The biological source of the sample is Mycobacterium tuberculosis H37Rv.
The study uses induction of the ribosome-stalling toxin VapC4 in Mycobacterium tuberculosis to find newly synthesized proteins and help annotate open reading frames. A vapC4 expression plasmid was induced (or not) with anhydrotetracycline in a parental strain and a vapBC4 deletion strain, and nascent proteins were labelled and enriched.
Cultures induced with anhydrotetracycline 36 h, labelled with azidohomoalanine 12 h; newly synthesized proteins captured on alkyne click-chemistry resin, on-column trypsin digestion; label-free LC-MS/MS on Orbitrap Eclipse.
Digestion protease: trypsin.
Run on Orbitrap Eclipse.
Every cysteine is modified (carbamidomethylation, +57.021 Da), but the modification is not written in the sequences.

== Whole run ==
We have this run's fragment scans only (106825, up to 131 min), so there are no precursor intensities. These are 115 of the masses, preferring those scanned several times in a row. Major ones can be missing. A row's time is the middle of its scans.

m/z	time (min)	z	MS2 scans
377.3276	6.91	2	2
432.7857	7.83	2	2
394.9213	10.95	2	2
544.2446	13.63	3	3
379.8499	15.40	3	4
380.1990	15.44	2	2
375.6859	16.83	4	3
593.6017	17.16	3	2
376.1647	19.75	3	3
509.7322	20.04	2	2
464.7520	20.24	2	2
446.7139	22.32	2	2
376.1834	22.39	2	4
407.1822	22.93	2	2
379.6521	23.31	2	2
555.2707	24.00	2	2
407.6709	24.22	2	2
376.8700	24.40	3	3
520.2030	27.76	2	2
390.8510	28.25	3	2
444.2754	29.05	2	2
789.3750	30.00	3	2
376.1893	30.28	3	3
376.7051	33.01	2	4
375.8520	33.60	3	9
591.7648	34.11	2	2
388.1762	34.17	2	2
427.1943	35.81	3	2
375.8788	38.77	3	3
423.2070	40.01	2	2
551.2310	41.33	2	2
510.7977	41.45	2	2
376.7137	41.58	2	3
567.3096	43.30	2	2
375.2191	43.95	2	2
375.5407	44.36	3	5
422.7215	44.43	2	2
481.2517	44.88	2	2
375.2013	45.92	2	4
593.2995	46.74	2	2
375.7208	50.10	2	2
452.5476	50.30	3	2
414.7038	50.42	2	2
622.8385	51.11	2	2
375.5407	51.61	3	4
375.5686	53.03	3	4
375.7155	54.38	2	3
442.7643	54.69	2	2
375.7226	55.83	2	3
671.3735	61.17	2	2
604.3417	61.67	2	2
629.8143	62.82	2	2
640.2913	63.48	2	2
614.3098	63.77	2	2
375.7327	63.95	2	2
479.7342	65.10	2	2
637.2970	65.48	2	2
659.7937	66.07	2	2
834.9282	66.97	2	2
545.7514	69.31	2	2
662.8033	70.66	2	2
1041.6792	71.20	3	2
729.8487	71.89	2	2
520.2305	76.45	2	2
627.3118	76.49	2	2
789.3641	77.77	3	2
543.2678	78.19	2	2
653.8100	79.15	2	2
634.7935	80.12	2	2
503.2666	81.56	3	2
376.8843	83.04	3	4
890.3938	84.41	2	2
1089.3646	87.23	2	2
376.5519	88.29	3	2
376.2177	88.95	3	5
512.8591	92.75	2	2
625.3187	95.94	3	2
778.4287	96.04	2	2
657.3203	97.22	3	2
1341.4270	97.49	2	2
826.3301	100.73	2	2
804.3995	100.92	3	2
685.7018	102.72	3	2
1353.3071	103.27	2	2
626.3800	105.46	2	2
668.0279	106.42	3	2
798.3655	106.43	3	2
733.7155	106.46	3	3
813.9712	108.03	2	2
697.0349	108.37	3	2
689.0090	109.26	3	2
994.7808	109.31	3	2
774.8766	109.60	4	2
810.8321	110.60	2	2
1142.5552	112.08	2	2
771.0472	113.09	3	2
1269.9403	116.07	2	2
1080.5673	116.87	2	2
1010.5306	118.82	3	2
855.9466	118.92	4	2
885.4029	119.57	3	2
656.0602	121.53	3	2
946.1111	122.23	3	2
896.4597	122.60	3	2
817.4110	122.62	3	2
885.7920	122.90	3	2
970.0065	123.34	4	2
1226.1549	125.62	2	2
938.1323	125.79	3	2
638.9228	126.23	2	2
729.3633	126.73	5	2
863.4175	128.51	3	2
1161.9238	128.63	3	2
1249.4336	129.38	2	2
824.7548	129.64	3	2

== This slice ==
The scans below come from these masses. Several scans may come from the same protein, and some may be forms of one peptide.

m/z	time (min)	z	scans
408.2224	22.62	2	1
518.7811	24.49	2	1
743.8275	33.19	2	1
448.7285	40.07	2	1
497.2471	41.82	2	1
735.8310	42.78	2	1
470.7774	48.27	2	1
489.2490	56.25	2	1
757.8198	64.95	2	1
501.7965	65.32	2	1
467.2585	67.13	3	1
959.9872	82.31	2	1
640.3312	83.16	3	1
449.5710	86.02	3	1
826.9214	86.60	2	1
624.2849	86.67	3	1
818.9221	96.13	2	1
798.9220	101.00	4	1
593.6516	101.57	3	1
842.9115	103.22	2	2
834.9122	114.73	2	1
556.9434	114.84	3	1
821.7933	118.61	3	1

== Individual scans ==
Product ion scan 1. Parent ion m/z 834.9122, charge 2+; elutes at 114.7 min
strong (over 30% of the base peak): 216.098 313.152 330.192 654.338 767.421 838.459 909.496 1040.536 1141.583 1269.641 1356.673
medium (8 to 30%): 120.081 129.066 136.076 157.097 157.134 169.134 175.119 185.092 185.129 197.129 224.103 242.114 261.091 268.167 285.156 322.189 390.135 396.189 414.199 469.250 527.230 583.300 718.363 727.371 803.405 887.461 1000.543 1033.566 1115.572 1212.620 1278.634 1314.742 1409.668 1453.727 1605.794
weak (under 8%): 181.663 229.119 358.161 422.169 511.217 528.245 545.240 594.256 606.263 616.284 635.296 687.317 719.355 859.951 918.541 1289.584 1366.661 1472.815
Putative IDs:
- TNPSGATMAALANFFR (99%)
Marked peaks:
mz,ion
120.081,F immonium
129.066,int(GA)
157.097,int(PS-28)
175.119,y1
185.092,int(PS)
216.098,b2
224.103,int(PSG-18)
242.114,int(PSG)
285.156,a3
313.152,b3
322.189,y2
414.199,int(PSGAT)
511.217,b6-17
528.245,b6
545.240,int(PSGATM)
583.300,y4
654.338,y5
718.363,y14-18^2+
727.371,y14^2+
767.421,y6
838.459,y7
909.496,y8
1040.536,y9
1141.583,y10
1212.620,y11
1269.641,y12
1356.673,y13
1453.727,y14
Likely also present: AIMEEVLLPVMYDIPSRDDVAK (3+, m/z 835.43): b2 185.129, y8 887.461, y9 1000.543, y10 1115.572, y11 1278.634, y12 1409.668, y14 1605.794

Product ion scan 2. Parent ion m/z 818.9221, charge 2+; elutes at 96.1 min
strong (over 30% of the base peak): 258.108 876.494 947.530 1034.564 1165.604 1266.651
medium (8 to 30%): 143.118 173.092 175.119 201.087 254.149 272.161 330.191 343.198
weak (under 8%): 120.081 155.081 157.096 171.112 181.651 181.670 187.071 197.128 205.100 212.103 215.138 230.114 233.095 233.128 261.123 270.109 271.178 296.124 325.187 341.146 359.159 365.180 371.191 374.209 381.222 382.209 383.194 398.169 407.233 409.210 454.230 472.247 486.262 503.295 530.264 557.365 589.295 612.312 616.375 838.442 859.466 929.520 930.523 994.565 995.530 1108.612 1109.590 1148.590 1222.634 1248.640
Putative IDs:
- AEGITMSAPYLSQLR (99%)
Marked peaks:
mz,ion
143.118,int(GI-28)
171.112,int(GI)
173.092,a2
175.119,y1
187.071,int(EG)
197.128,int(IT-18)
201.087,b2
205.100,int(TM-28)
215.138,int(IT)
230.114,a3
233.095,int(TM)
233.128,int(PY-28)
254.149,int(GIT-18)
258.108,b3
261.123,int(PY)
271.178,y2-17
272.161,int(GIT)
343.198,a4
371.191,b4
374.209,int(PYL)
454.230,b5-18
486.262,y4-17
503.295,y4
589.295,int(PYLSQ)
616.375,y5
859.466,y7-17
876.494,y7
929.520,y8-18
947.530,y8
1034.564,y9
1165.604,y10
1248.640,y11-18
1266.651,y11

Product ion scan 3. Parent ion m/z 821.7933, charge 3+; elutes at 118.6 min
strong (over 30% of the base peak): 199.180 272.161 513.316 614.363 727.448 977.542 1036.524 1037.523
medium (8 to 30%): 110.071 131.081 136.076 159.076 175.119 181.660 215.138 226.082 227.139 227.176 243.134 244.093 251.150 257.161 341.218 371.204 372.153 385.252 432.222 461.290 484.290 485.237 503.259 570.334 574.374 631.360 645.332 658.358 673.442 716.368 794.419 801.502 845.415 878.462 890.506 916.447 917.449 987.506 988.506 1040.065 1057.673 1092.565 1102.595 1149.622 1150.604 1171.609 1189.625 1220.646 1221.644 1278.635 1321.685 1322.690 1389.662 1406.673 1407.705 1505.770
Putative IDs:
- SALLPLLHLVQGEDSYLTPAGLR (99%)
Marked peaks:
mz,ion
110.071,H immonium
131.081,a2
136.076,Y immonium
159.076,b2
175.119,y1
215.138,int(LT)
251.150,int(LH)
257.161,y5^2+
272.161,b3
385.252,b4
461.290,int(PLLH)
513.316,y5
574.374,int(PLLHL)
614.363,y6
673.442,int(PLLHLV)
727.448,y7
878.462,y16^2+
890.506,y8
977.542,y9
1040.065,y19^2+
1057.673,b10
1092.565,y10
1278.635,y12
1389.662,y13-17
1406.673,y13
1505.770,y14
Likely also present: LLNEQLTSELTAINQYFLHSK (3+, m/z 821.44): b2 227.176, b3 341.218, y3 371.204, y4 484.290, y5 631.360, y6 794.419, y8 1036.524, y10 1220.646, y11 1321.685

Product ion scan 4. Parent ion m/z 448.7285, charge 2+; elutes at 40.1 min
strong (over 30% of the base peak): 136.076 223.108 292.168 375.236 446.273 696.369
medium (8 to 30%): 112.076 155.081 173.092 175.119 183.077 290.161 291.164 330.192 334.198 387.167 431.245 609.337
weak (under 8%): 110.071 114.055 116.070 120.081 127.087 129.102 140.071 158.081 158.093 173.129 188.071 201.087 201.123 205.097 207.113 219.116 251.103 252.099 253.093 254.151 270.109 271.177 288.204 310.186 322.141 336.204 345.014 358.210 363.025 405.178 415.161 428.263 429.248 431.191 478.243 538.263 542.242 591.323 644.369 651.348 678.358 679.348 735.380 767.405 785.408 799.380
Putative IDs:
- EASYASLR (99%)
Marked peaks:
mz,ion
136.076,Y immonium
158.093,y1-17
173.092,a2
173.129,int(SL-28)
175.119,y1
183.077,b2-18
201.087,b2
201.123,int(SL)
223.108,int(SY-28)
251.103,int(SY)
270.109,b3-18
271.177,y2-17
288.204,y2
322.141,int(ASY)
358.210,y3-17
375.236,y3
428.263,y4-18
429.248,y4-17
446.273,y4
591.323,y5-18
609.337,y5
678.358,y6-18
679.348,y6-17
696.369,y6
767.405,y7

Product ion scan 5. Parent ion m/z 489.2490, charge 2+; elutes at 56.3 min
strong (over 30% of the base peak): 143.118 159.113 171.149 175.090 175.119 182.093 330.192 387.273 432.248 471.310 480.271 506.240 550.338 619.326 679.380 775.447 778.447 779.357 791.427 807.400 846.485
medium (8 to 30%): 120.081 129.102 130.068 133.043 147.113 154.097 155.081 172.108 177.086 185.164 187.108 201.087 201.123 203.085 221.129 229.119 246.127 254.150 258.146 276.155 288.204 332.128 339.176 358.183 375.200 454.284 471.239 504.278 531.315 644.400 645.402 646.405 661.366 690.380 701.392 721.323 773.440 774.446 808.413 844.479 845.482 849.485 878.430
Putative IDs:
- VVCLMAER (99%)
Marked peaks:
mz,ion
133.043,C(cam) immonium
171.149,a2
175.119,y1
375.200,y3
506.240,y4
619.326,y5
779.357,y6
878.430,y7
Likely also present: MAELVGVEK (2+, m/z 488.26): y1 147.113, b2 203.085, y2 276.155, b3 332.128, y4 432.248, y5 531.315, y6 644.400, y7 773.440, y8 844.479

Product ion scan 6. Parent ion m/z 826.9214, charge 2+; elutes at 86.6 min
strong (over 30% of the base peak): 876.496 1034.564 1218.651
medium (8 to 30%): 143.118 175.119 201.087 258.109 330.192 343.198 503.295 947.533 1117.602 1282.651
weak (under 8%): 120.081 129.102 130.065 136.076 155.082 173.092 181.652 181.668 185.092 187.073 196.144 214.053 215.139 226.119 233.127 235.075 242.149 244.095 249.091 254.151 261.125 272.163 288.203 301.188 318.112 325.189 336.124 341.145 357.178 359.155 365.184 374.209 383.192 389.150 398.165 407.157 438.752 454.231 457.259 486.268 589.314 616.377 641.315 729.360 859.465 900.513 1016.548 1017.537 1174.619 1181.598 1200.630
Relative to scan 2, the neutral mass is about 16.00 Da heavier. Shared peaks include scan 2's b2, b3, y1, y4, y5, y7, y8 and y9. Moved by the same mass: that scan's y10 to 1181.598, y11 to 1282.651.
Putative IDs:
- AEGITM[+15.9949]SAPYLSQLR (99%)
Marked peaks:
mz,ion
136.076,Y immonium
173.092,a2
175.119,y1
187.073,int(EG)
201.087,b2
215.139,int(IT)
233.127,int(PY-28)
235.075,int(M[+15.9949]S)
242.149,int(QL)
249.091,int(TM[+15.9949])
254.151,int(GIT-18)
258.109,b3
261.125,int(PY)
272.163,int(GIT)
288.203,y2
318.112,int(TM[+15.9949]S-18)
336.124,int(TM[+15.9949]S)
374.209,int(PYL)
438.752,y7^2+
454.231,b5-18
486.268,y4-17
503.295,y4
616.377,y5
859.465,y7-17
876.496,y7
947.533,y8
1016.548,y9-18
1017.537,y9-17
1034.564,y9
1117.602,y10-64
1181.598,y10
1218.651,y11-64
1282.651,y11

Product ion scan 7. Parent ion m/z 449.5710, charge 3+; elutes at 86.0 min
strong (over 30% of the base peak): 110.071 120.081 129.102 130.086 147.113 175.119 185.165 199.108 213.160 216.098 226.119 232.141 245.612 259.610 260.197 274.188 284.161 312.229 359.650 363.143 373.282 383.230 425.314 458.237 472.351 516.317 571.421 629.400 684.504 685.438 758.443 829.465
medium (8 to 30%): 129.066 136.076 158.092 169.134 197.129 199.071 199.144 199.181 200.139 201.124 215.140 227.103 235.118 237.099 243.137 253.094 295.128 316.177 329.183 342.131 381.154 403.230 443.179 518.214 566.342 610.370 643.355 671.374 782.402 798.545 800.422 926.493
Putative IDs:
- HPVSPWGKPEGR (90%)
Marked peaks:
mz,ion
110.071,H immonium
158.092,y1-17
175.119,y1
232.141,y2
235.118,b2
316.177,b3-18
458.237,y4
643.355,y6
926.493,y8
Likely also present: TNIVVLIK (2+, m/z 450.30): y1 147.113, b2 216.098, y2 260.197, b3 329.183, y3 373.282, y4 472.351, y5 571.421, y6 684.504, y7 798.545

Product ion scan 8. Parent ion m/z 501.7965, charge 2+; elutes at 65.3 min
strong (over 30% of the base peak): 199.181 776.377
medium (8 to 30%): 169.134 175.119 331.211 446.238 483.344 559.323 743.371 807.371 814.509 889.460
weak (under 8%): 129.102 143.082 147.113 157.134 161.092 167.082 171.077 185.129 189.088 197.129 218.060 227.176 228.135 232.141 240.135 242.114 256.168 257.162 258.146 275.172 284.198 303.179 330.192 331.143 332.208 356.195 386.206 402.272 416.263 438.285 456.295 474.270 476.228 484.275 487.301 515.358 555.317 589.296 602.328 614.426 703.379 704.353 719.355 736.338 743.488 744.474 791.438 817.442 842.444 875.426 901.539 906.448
Putative IDs:
- TSAEVIAALK (90%)
Marked peaks:
mz,ion
129.102,y1-18
147.113,y1
161.092,a2
171.077,b2-18
189.088,b2
242.114,b3-18
402.272,y4
515.358,y5
614.426,y6
814.509,y8
901.539,y9

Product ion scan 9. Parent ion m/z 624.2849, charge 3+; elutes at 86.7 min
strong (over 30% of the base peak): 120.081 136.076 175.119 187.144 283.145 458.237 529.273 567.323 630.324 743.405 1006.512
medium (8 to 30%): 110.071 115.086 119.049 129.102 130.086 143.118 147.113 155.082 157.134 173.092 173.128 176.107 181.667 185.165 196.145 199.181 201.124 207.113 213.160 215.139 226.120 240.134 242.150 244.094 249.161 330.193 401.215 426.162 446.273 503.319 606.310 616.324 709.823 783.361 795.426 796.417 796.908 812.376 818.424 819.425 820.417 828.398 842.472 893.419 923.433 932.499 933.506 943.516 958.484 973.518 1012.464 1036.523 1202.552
Putative IDs:
- AAYFTDDEYYEKLDK (99%)
Marked peaks:
mz,ion
115.086,a2
120.081,F immonium
129.102,y1-18
130.086,y1-17
136.076,Y immonium
147.113,y1
503.319,y4
709.823,y11^2+
783.361,y12^2+
795.426,y6
958.484,y7
1202.552,y9

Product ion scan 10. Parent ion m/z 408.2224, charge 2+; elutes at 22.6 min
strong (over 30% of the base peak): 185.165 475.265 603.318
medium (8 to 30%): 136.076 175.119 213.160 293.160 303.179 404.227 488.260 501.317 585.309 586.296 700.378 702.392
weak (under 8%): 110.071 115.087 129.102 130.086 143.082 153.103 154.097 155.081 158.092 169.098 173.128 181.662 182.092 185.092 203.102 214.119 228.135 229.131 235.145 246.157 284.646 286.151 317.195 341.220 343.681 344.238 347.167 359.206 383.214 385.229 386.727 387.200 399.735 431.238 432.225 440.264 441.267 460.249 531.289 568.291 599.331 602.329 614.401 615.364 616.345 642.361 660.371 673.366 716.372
Putative IDs:
- AAAAVDAAR (99%)
Marked peaks:
mz,ion
115.087,a2
143.082,b2
158.092,y1-17
175.119,y1
214.119,b3
229.131,y2-17
246.157,y2
317.195,y3
432.225,y4
531.289,y5
602.329,y6
673.366,y7
Likely also present: IVQATGAR (2+, m/z 408.24): b2 213.160, y3 303.179, b3 341.220, y4 404.227, y5 475.265, y6 603.318, y7 702.392

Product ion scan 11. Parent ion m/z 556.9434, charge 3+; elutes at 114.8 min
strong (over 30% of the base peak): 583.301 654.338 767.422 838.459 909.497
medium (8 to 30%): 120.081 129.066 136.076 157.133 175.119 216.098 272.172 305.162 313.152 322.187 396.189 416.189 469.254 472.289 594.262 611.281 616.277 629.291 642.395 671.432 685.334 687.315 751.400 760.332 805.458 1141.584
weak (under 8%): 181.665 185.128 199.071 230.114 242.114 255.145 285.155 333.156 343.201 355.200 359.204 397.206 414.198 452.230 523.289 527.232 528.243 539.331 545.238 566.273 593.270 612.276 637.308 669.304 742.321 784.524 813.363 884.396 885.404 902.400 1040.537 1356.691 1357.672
Same neutral mass as scan 1, at another charge and at about the same time. Shared peaks include that scan's y2, y4, y5, y6, y7, y8, y9 and y10.
Putative IDs:
- TNPSGATMAALANFFR (99%)
Marked peaks:
mz,ion
120.081,F immonium
129.066,int(GA)
157.133,int(AL-28)
175.119,y1
185.128,int(AL)
199.071,b2-17
216.098,b2
230.114,int(GAT)
242.114,int(PSG)
285.155,a3
305.162,y2-17
313.152,b3
322.187,y2
333.156,int(ANF)
414.198,int(PSGAT)
452.230,y3-17
469.254,y3
528.243,b6
545.238,int(PSGATM)
566.273,y4-17
583.301,y4
611.281,b7-18
629.291,b7
637.308,y5-17
654.338,y5
742.321,b8-18
760.332,b8
767.422,y6
813.363,b9-18
838.459,y7
884.396,b10-18
902.400,b10
909.497,y8
1040.537,y9
1141.584,y10

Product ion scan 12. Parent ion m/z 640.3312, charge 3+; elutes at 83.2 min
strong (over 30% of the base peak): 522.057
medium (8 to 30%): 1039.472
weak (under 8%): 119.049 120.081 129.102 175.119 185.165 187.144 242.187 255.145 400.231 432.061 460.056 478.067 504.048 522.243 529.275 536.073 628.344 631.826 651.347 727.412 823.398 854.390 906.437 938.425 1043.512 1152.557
Putative IDs:
- LGPPPDEPNQFVVEGAPR (90%)
Marked peaks:
mz,ion
120.081,F immonium
175.119,y1
255.145,y2-17
400.231,y4
529.275,y5
628.344,y6
727.412,y7
Likely also present: KLTDGDFTLDR (2+, m/z 640.83): b2 242.187, y5 651.347, y7 823.398, y8 938.425, y9 1039.472, y10 1152.557

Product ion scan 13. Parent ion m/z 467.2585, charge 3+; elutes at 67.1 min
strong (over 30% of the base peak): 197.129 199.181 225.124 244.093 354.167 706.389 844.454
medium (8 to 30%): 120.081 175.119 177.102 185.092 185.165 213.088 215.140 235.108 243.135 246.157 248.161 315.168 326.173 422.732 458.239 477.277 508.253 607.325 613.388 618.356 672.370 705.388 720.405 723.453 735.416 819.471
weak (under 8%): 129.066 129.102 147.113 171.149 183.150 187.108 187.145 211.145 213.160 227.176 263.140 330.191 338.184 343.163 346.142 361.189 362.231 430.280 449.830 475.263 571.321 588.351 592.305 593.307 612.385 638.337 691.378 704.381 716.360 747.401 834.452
Putative IDs: no peptide assigned

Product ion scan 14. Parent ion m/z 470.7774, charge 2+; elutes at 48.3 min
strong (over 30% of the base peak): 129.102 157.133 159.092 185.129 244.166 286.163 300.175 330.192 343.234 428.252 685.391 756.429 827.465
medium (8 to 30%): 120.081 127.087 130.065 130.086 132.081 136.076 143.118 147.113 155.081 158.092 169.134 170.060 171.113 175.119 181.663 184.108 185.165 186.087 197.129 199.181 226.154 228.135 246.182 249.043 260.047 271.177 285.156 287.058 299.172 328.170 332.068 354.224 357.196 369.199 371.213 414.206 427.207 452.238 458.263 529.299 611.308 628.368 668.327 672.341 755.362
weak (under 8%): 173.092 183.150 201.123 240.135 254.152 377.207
Putative IDs:
- IAGQEVVPK (99%)
Marked peaks:
mz,ion
129.102,y1-18
130.086,y1-17
147.113,y1
157.133,a2
185.129,b2
226.154,y2-18
244.166,y2
343.234,y3
756.429,y7
827.465,y8

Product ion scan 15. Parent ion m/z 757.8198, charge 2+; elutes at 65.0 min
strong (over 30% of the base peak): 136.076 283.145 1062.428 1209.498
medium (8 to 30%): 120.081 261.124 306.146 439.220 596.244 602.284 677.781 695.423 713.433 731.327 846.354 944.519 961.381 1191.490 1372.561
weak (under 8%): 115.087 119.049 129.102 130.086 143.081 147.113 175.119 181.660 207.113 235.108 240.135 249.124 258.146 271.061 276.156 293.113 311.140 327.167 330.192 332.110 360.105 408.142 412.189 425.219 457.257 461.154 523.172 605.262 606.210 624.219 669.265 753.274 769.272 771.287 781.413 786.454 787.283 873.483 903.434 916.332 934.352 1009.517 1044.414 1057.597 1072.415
Relative to scan 9, the neutral mass is about 356.21 Da lighter. The peaks in common include scan 9's y1. Shifted by that mass: that scan's y6 to 439.220 (y3 here), y7 to 602.284 (y4 here), y9 to 846.354 (y6 here).
Putative IDs:
- AAYFTDDEYYEK (99%)
Marked peaks:
mz,ion
115.087,a2
120.081,F immonium
129.102,y1-18
130.086,y1-17
136.076,Y immonium
143.081,b2
147.113,y1
207.113,int(AY-28)
235.108,int(AY)
249.124,int(FT)
258.146,y2-18
276.156,y2
283.145,int(YF-28)
293.113,int(EY)
306.146,b3
311.140,int(YF)
332.110,int(TDD)
360.105,int(DDE)
408.142,int(DEY)
412.189,int(YFT)
439.220,y3
461.154,int(TDDE)
523.172,int(DDEY)
596.244,y9-18^2+
602.284,y4
677.781,y10-18^2+
731.327,y5
846.354,y6
961.381,y7
1044.414,y8-18
1062.428,y8
1191.490,y9-18
1209.498,y9
1372.561,y10
Likely also present: SVSNAIASGAQVANVK (2+, m/z 758.41): y8 786.454, y9 873.483, y10 944.519, y11 1057.597

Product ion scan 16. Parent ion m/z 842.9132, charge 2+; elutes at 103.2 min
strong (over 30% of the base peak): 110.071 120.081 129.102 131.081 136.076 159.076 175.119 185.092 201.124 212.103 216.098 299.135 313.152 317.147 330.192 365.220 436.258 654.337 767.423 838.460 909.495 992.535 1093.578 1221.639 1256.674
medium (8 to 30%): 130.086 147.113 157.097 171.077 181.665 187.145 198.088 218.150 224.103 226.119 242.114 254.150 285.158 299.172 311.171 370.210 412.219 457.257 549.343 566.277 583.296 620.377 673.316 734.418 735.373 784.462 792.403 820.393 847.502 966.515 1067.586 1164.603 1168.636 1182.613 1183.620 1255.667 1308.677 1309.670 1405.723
Compared with scan 1, this peptide measures about 16.00 Da heavier. Shared peaks include that scan's b2, b3, y1, y4, y5, y6, y7 and y8. Shifted by that mass, divided by the ion's charge: that scan's y14^2+ to 735.373.
Putative IDs:
- TNPSGATM[+15.9949]AALANFFR (99%)
Marked peaks:
mz,ion
120.081,F immonium
175.119,y1
198.088,b2-18
216.098,b2
224.103,int(PSG-18)
242.114,int(PSG)
285.158,a3
299.135,int(NPS)
299.172,int(LAN)
313.152,b3
370.210,int(ALAN)
566.277,y4-17
583.296,y4
654.337,y5
735.373,y14^2+
767.423,y6
838.460,y7
909.495,y8
992.535,y9-64
1093.578,y10-64
1221.639,y12-64
1308.677,y13-64
1309.670,y13-64 13C
1405.723,y14-64
Likely also present: SAGTLSTGYLNALAFAK (2+, m/z 842.95): y1 147.113, b2 159.076, y2 218.150, b4 317.147, y3 365.220, y4 436.258, y5 549.343, y6 620.377, y7 734.418, y8 847.502, y10 1067.586, y11 1168.636, y12 1255.667

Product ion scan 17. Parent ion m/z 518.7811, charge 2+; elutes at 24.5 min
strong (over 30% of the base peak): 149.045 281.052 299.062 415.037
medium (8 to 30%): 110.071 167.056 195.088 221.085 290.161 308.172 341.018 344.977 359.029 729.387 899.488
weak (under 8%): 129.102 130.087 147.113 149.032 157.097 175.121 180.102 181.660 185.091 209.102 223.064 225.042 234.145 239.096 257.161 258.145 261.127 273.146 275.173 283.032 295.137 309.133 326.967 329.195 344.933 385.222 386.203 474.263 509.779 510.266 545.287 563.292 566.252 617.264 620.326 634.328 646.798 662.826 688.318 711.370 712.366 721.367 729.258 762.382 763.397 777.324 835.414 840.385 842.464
Putative IDs:
- HGLPSAAQQK (99%)
Marked peaks:
mz,ion
110.071,H immonium
129.102,y1-18
130.087,y1-17
147.113,y1
195.088,b2
257.161,y2-18
258.145,y2-17
273.146,b6-18^2+
275.173,y2
290.161,b3-18
308.172,b3
386.203,y3-17
474.263,y4
509.779,precursor-18^2+
510.266,precursor-17^2+
545.287,b6-18
563.292,b6
634.328,b7
711.370,y7-18
712.366,y7-17
729.387,y7
762.382,b8
842.464,y8
899.488,y9

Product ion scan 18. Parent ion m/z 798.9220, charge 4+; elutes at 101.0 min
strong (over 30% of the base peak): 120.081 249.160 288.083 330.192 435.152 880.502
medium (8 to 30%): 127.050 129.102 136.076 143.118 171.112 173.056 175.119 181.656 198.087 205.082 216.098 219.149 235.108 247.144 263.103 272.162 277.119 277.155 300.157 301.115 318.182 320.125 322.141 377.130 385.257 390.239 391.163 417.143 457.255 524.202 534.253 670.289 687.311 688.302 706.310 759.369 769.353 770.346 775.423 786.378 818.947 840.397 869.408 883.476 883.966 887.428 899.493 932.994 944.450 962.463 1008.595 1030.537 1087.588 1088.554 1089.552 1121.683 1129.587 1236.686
Putative IDs:
- YIIAPNGLSQGDVVESGANADIKPGNNLPLR (90%)
Marked peaks:
mz,ion
136.076,Y immonium
175.119,y1
198.087,int(SGA-18)
216.098,int(SGA)
249.160,a2
277.155,b2
300.157,int(ADI)
301.115,int(QGD)
385.257,y3
390.239,b3
775.423,y15^2+
818.947,y16^2+
880.502,y8
883.476,y17^2+
932.994,y18^2+
1008.595,y9
1121.683,y10
1236.686,y11
Likely also present: AVFENGSVTGLFDGDA (2+, m/z 799.87): b2 171.112, y2 205.082, b3 318.182, y4 377.130, y5 524.202, b10 962.463

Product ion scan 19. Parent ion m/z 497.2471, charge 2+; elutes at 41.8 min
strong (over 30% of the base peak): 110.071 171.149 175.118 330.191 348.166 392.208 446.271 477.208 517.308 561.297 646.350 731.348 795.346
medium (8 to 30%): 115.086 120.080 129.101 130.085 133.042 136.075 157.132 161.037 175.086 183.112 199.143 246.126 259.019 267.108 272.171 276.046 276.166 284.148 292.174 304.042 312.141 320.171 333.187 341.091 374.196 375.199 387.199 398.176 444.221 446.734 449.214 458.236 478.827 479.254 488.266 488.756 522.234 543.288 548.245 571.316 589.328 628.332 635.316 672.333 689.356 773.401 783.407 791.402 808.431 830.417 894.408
Relative to scan 5, the neutral mass is about 16.00 Da heavier. Recurring here: that scan's y1 and y3. Moved by the same mass: that scan's y4 to 522.234, y5 to 635.316, y6 to 795.346, y7 to 894.408.
Putative IDs:
- VVCLM[+15.9949]AER (99%)
Marked peaks:
mz,ion
133.042,C(cam) immonium
171.149,a2
175.118,y1
199.143,b2
375.199,y3
398.176,y6^2+
458.236,y4-64
522.234,y4
571.316,y5-64
635.316,y5
731.348,y6-64
795.346,y6
830.417,y7-64
894.408,y7

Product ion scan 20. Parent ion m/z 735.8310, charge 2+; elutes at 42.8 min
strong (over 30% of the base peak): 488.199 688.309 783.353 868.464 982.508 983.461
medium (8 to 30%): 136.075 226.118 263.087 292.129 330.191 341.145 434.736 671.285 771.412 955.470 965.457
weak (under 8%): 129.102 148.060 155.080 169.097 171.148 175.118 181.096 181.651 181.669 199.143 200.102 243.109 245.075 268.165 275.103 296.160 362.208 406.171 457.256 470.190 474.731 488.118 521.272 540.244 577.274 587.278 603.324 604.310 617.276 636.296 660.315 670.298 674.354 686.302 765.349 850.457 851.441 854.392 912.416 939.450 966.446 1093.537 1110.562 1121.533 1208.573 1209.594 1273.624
Putative IDs:
- KNDMQAPPTPGADE (90%)
Marked peaks:
mz,ion
148.060,y1
155.080,int(PG)
169.097,int(AP)
200.102,int(QA)
226.118,b2-17
245.075,y2-18
263.087,y2
296.160,int(PPT)
341.145,b3-17
470.190,y5-18
488.199,y5
521.272,int(PPTPGA)
617.276,b5
660.315,a6
670.298,b6-18
671.285,b6-17
686.302,y7
688.309,b6
765.349,y8-18
783.353,y8
854.392,y9
955.470,a9
965.457,b9-18
966.446,b9-17
983.461,b9
1208.573,b12
Likely also present: VVYQNPPAGTGVNR (2+, m/z 736.39): y1 175.118, b2 199.143, b3 362.208, y6 603.324, b5 604.310, y7 674.354, y8 771.412, y9 868.464, y10 982.508, y11 1110.562, y12 1273.624

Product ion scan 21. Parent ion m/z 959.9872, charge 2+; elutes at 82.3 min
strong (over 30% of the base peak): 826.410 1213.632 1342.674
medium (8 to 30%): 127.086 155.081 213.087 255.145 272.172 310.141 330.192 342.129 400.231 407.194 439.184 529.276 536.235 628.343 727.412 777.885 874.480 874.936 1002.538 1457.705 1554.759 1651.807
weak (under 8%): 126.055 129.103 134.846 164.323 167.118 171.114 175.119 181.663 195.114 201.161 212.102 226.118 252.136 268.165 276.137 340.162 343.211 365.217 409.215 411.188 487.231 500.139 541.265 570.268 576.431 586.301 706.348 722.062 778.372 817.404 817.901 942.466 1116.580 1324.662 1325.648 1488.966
Same neutral mass as scan 12, at another charge. Shared peaks include that scan's y1, y4, y5, y6 and y7.
Putative IDs:
- LGPPPDEPNQFVVEGAPR (99%)
Marked peaks:
mz,ion
127.086,int(GP-28)
155.081,int(GP)
167.118,int(PP-28)
171.114,b2
175.119,y1
195.114,int(PP)
212.102,int(PN)
213.087,int(PD)
226.118,int(GAP)
252.136,int(GPP)
255.145,y2-17
268.165,b3
272.172,y2
276.137,int(QF)
310.141,int(PPD)
340.162,int(PNQ)
342.129,int(PDE)
343.211,y3
365.217,b4
400.231,y4
407.194,int(PPPD)
439.184,int(PPDE)
487.231,int(PNQF)
529.276,y5
536.235,int(PPPDE)
586.301,int(PNQFV)
628.343,y6
706.348,b7
727.412,y7
777.885,y14^2+
817.404,y15-18^2+
817.901,y15-17^2+
826.410,y15^2+
874.480,y8
874.936,y16^2+
1002.538,y9
1116.580,y10
1213.632,y11
1324.662,y12-18
1325.648,y12-17
1342.674,y12
1457.705,y13
1554.759,y14
1651.807,y15

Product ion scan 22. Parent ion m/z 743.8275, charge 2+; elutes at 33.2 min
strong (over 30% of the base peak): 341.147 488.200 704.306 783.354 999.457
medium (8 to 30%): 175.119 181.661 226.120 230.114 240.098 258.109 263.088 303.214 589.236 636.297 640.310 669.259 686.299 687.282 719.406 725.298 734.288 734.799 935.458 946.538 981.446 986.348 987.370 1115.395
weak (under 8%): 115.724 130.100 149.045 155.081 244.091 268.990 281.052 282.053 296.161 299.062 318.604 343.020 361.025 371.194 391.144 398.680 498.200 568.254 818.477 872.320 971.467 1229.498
Relative to scan 20, the neutral mass is about 15.99 Da heavier. Shared peaks include scan 20's y2, y5, y7 and y8. Moved by the same mass: scan 20's b6 to 704.306, b9 to 999.457.
Putative IDs:
- KNDM[+15.9949]QAPPTPGADE (90%)
Marked peaks:
mz,ion
155.081,int(PG)
226.120,b2-17
244.091,int(GAD)
263.088,y2
296.161,int(PPT)
341.147,b3-17
391.144,y4
488.200,y5
686.299,y7
687.282,b6-17
704.306,b6
783.354,y8
935.458,b9-64
971.467,a9
981.446,b9-18
999.457,b9

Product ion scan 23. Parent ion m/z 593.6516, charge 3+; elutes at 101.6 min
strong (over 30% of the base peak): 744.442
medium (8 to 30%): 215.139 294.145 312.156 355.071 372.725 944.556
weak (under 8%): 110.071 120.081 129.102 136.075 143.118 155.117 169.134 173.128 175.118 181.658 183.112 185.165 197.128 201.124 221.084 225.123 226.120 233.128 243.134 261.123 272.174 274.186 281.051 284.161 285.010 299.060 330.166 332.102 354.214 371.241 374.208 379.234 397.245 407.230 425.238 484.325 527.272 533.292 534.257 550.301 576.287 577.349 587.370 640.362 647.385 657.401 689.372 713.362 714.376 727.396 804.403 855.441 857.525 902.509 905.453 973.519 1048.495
Putative IDs: no reliable match
Several fragments fit a peptide of similar m/z: ELSIPYLPVR (2+, m/z 593.85): y1 175.118, b2 243.134, y2 274.186, b3 330.166, y3 371.241, y4 484.325, y5 647.385, y6 744.442, y7 857.525, y8 944.556

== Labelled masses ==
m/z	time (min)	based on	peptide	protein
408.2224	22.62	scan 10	AAAAVDAAR	HNH nuclease domain-containing protein (I6XG38)
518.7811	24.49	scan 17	HGLPSAAQQK	espR
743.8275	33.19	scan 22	KNDM[+15.9949]QAPPTPGADE	nuoE
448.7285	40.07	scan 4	EASYASLR	rplB
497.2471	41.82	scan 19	VVCLM[+15.9949]AER	patA
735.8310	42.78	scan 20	KNDMQAPPTPGADE	nuoE
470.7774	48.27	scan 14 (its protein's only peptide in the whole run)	IAGQEVVPK	Uncharacterized protein (A0A0U0TFS4) (rests on one peptide)
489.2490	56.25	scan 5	VVCLMAER	patA
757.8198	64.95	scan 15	AAYFTDDEYYEK	espR
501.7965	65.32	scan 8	TSAEVIAALK	espR
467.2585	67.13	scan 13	unlabelled	-
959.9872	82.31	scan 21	LGPPPDEPNQFVVEGAPR	nuoE
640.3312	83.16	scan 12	LGPPPDEPNQFVVEGAPR	nuoE
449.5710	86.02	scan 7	HPVSPWGKPEGR	rplB
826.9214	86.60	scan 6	AEGITM[+15.9949]SAPYLSQLR	espR
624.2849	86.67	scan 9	AAYFTDDEYYEKLDK	espR
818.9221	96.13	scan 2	AEGITMSAPYLSQLR	espR
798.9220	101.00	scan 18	YIIAPNGLSQGDVVESGANADIKPGNNLPLR	rplB
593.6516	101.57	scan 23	unlabelled	-
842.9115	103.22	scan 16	TNPSGATM[+15.9949]AALANFFR	espR
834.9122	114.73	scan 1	TNPSGATMAALANFFR	espR
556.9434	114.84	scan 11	TNPSGATMAALANFFR	espR
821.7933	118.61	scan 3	SALLPLLHLVQGEDSYLTPAGLR	nuoE

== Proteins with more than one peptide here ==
- Scans 1, 2, 6, 8, 9, 11, 15, 16 and 17: 6 peptides of Nucleoid-associated protein EspR (espR, P9WJB7). These scans cover residues 25-49, 54-69, 72-86 and 107-116 of its 132 residues.
- Scans 3, 12, 20, 21 and 22: 3 peptides of NADH-quinone oxidoreductase subunit E (nuoE, P9WIV5). These scans cover residues 13-30, 56-78 and 239-252 of its 252 residues.
- Scans 4, 7 and 18: 3 peptides of Large ribosomal subunit protein uL2 (rplB, P9WHA5). These scans cover residues 104-134, 169-176 and 245-256 of its 280 residues.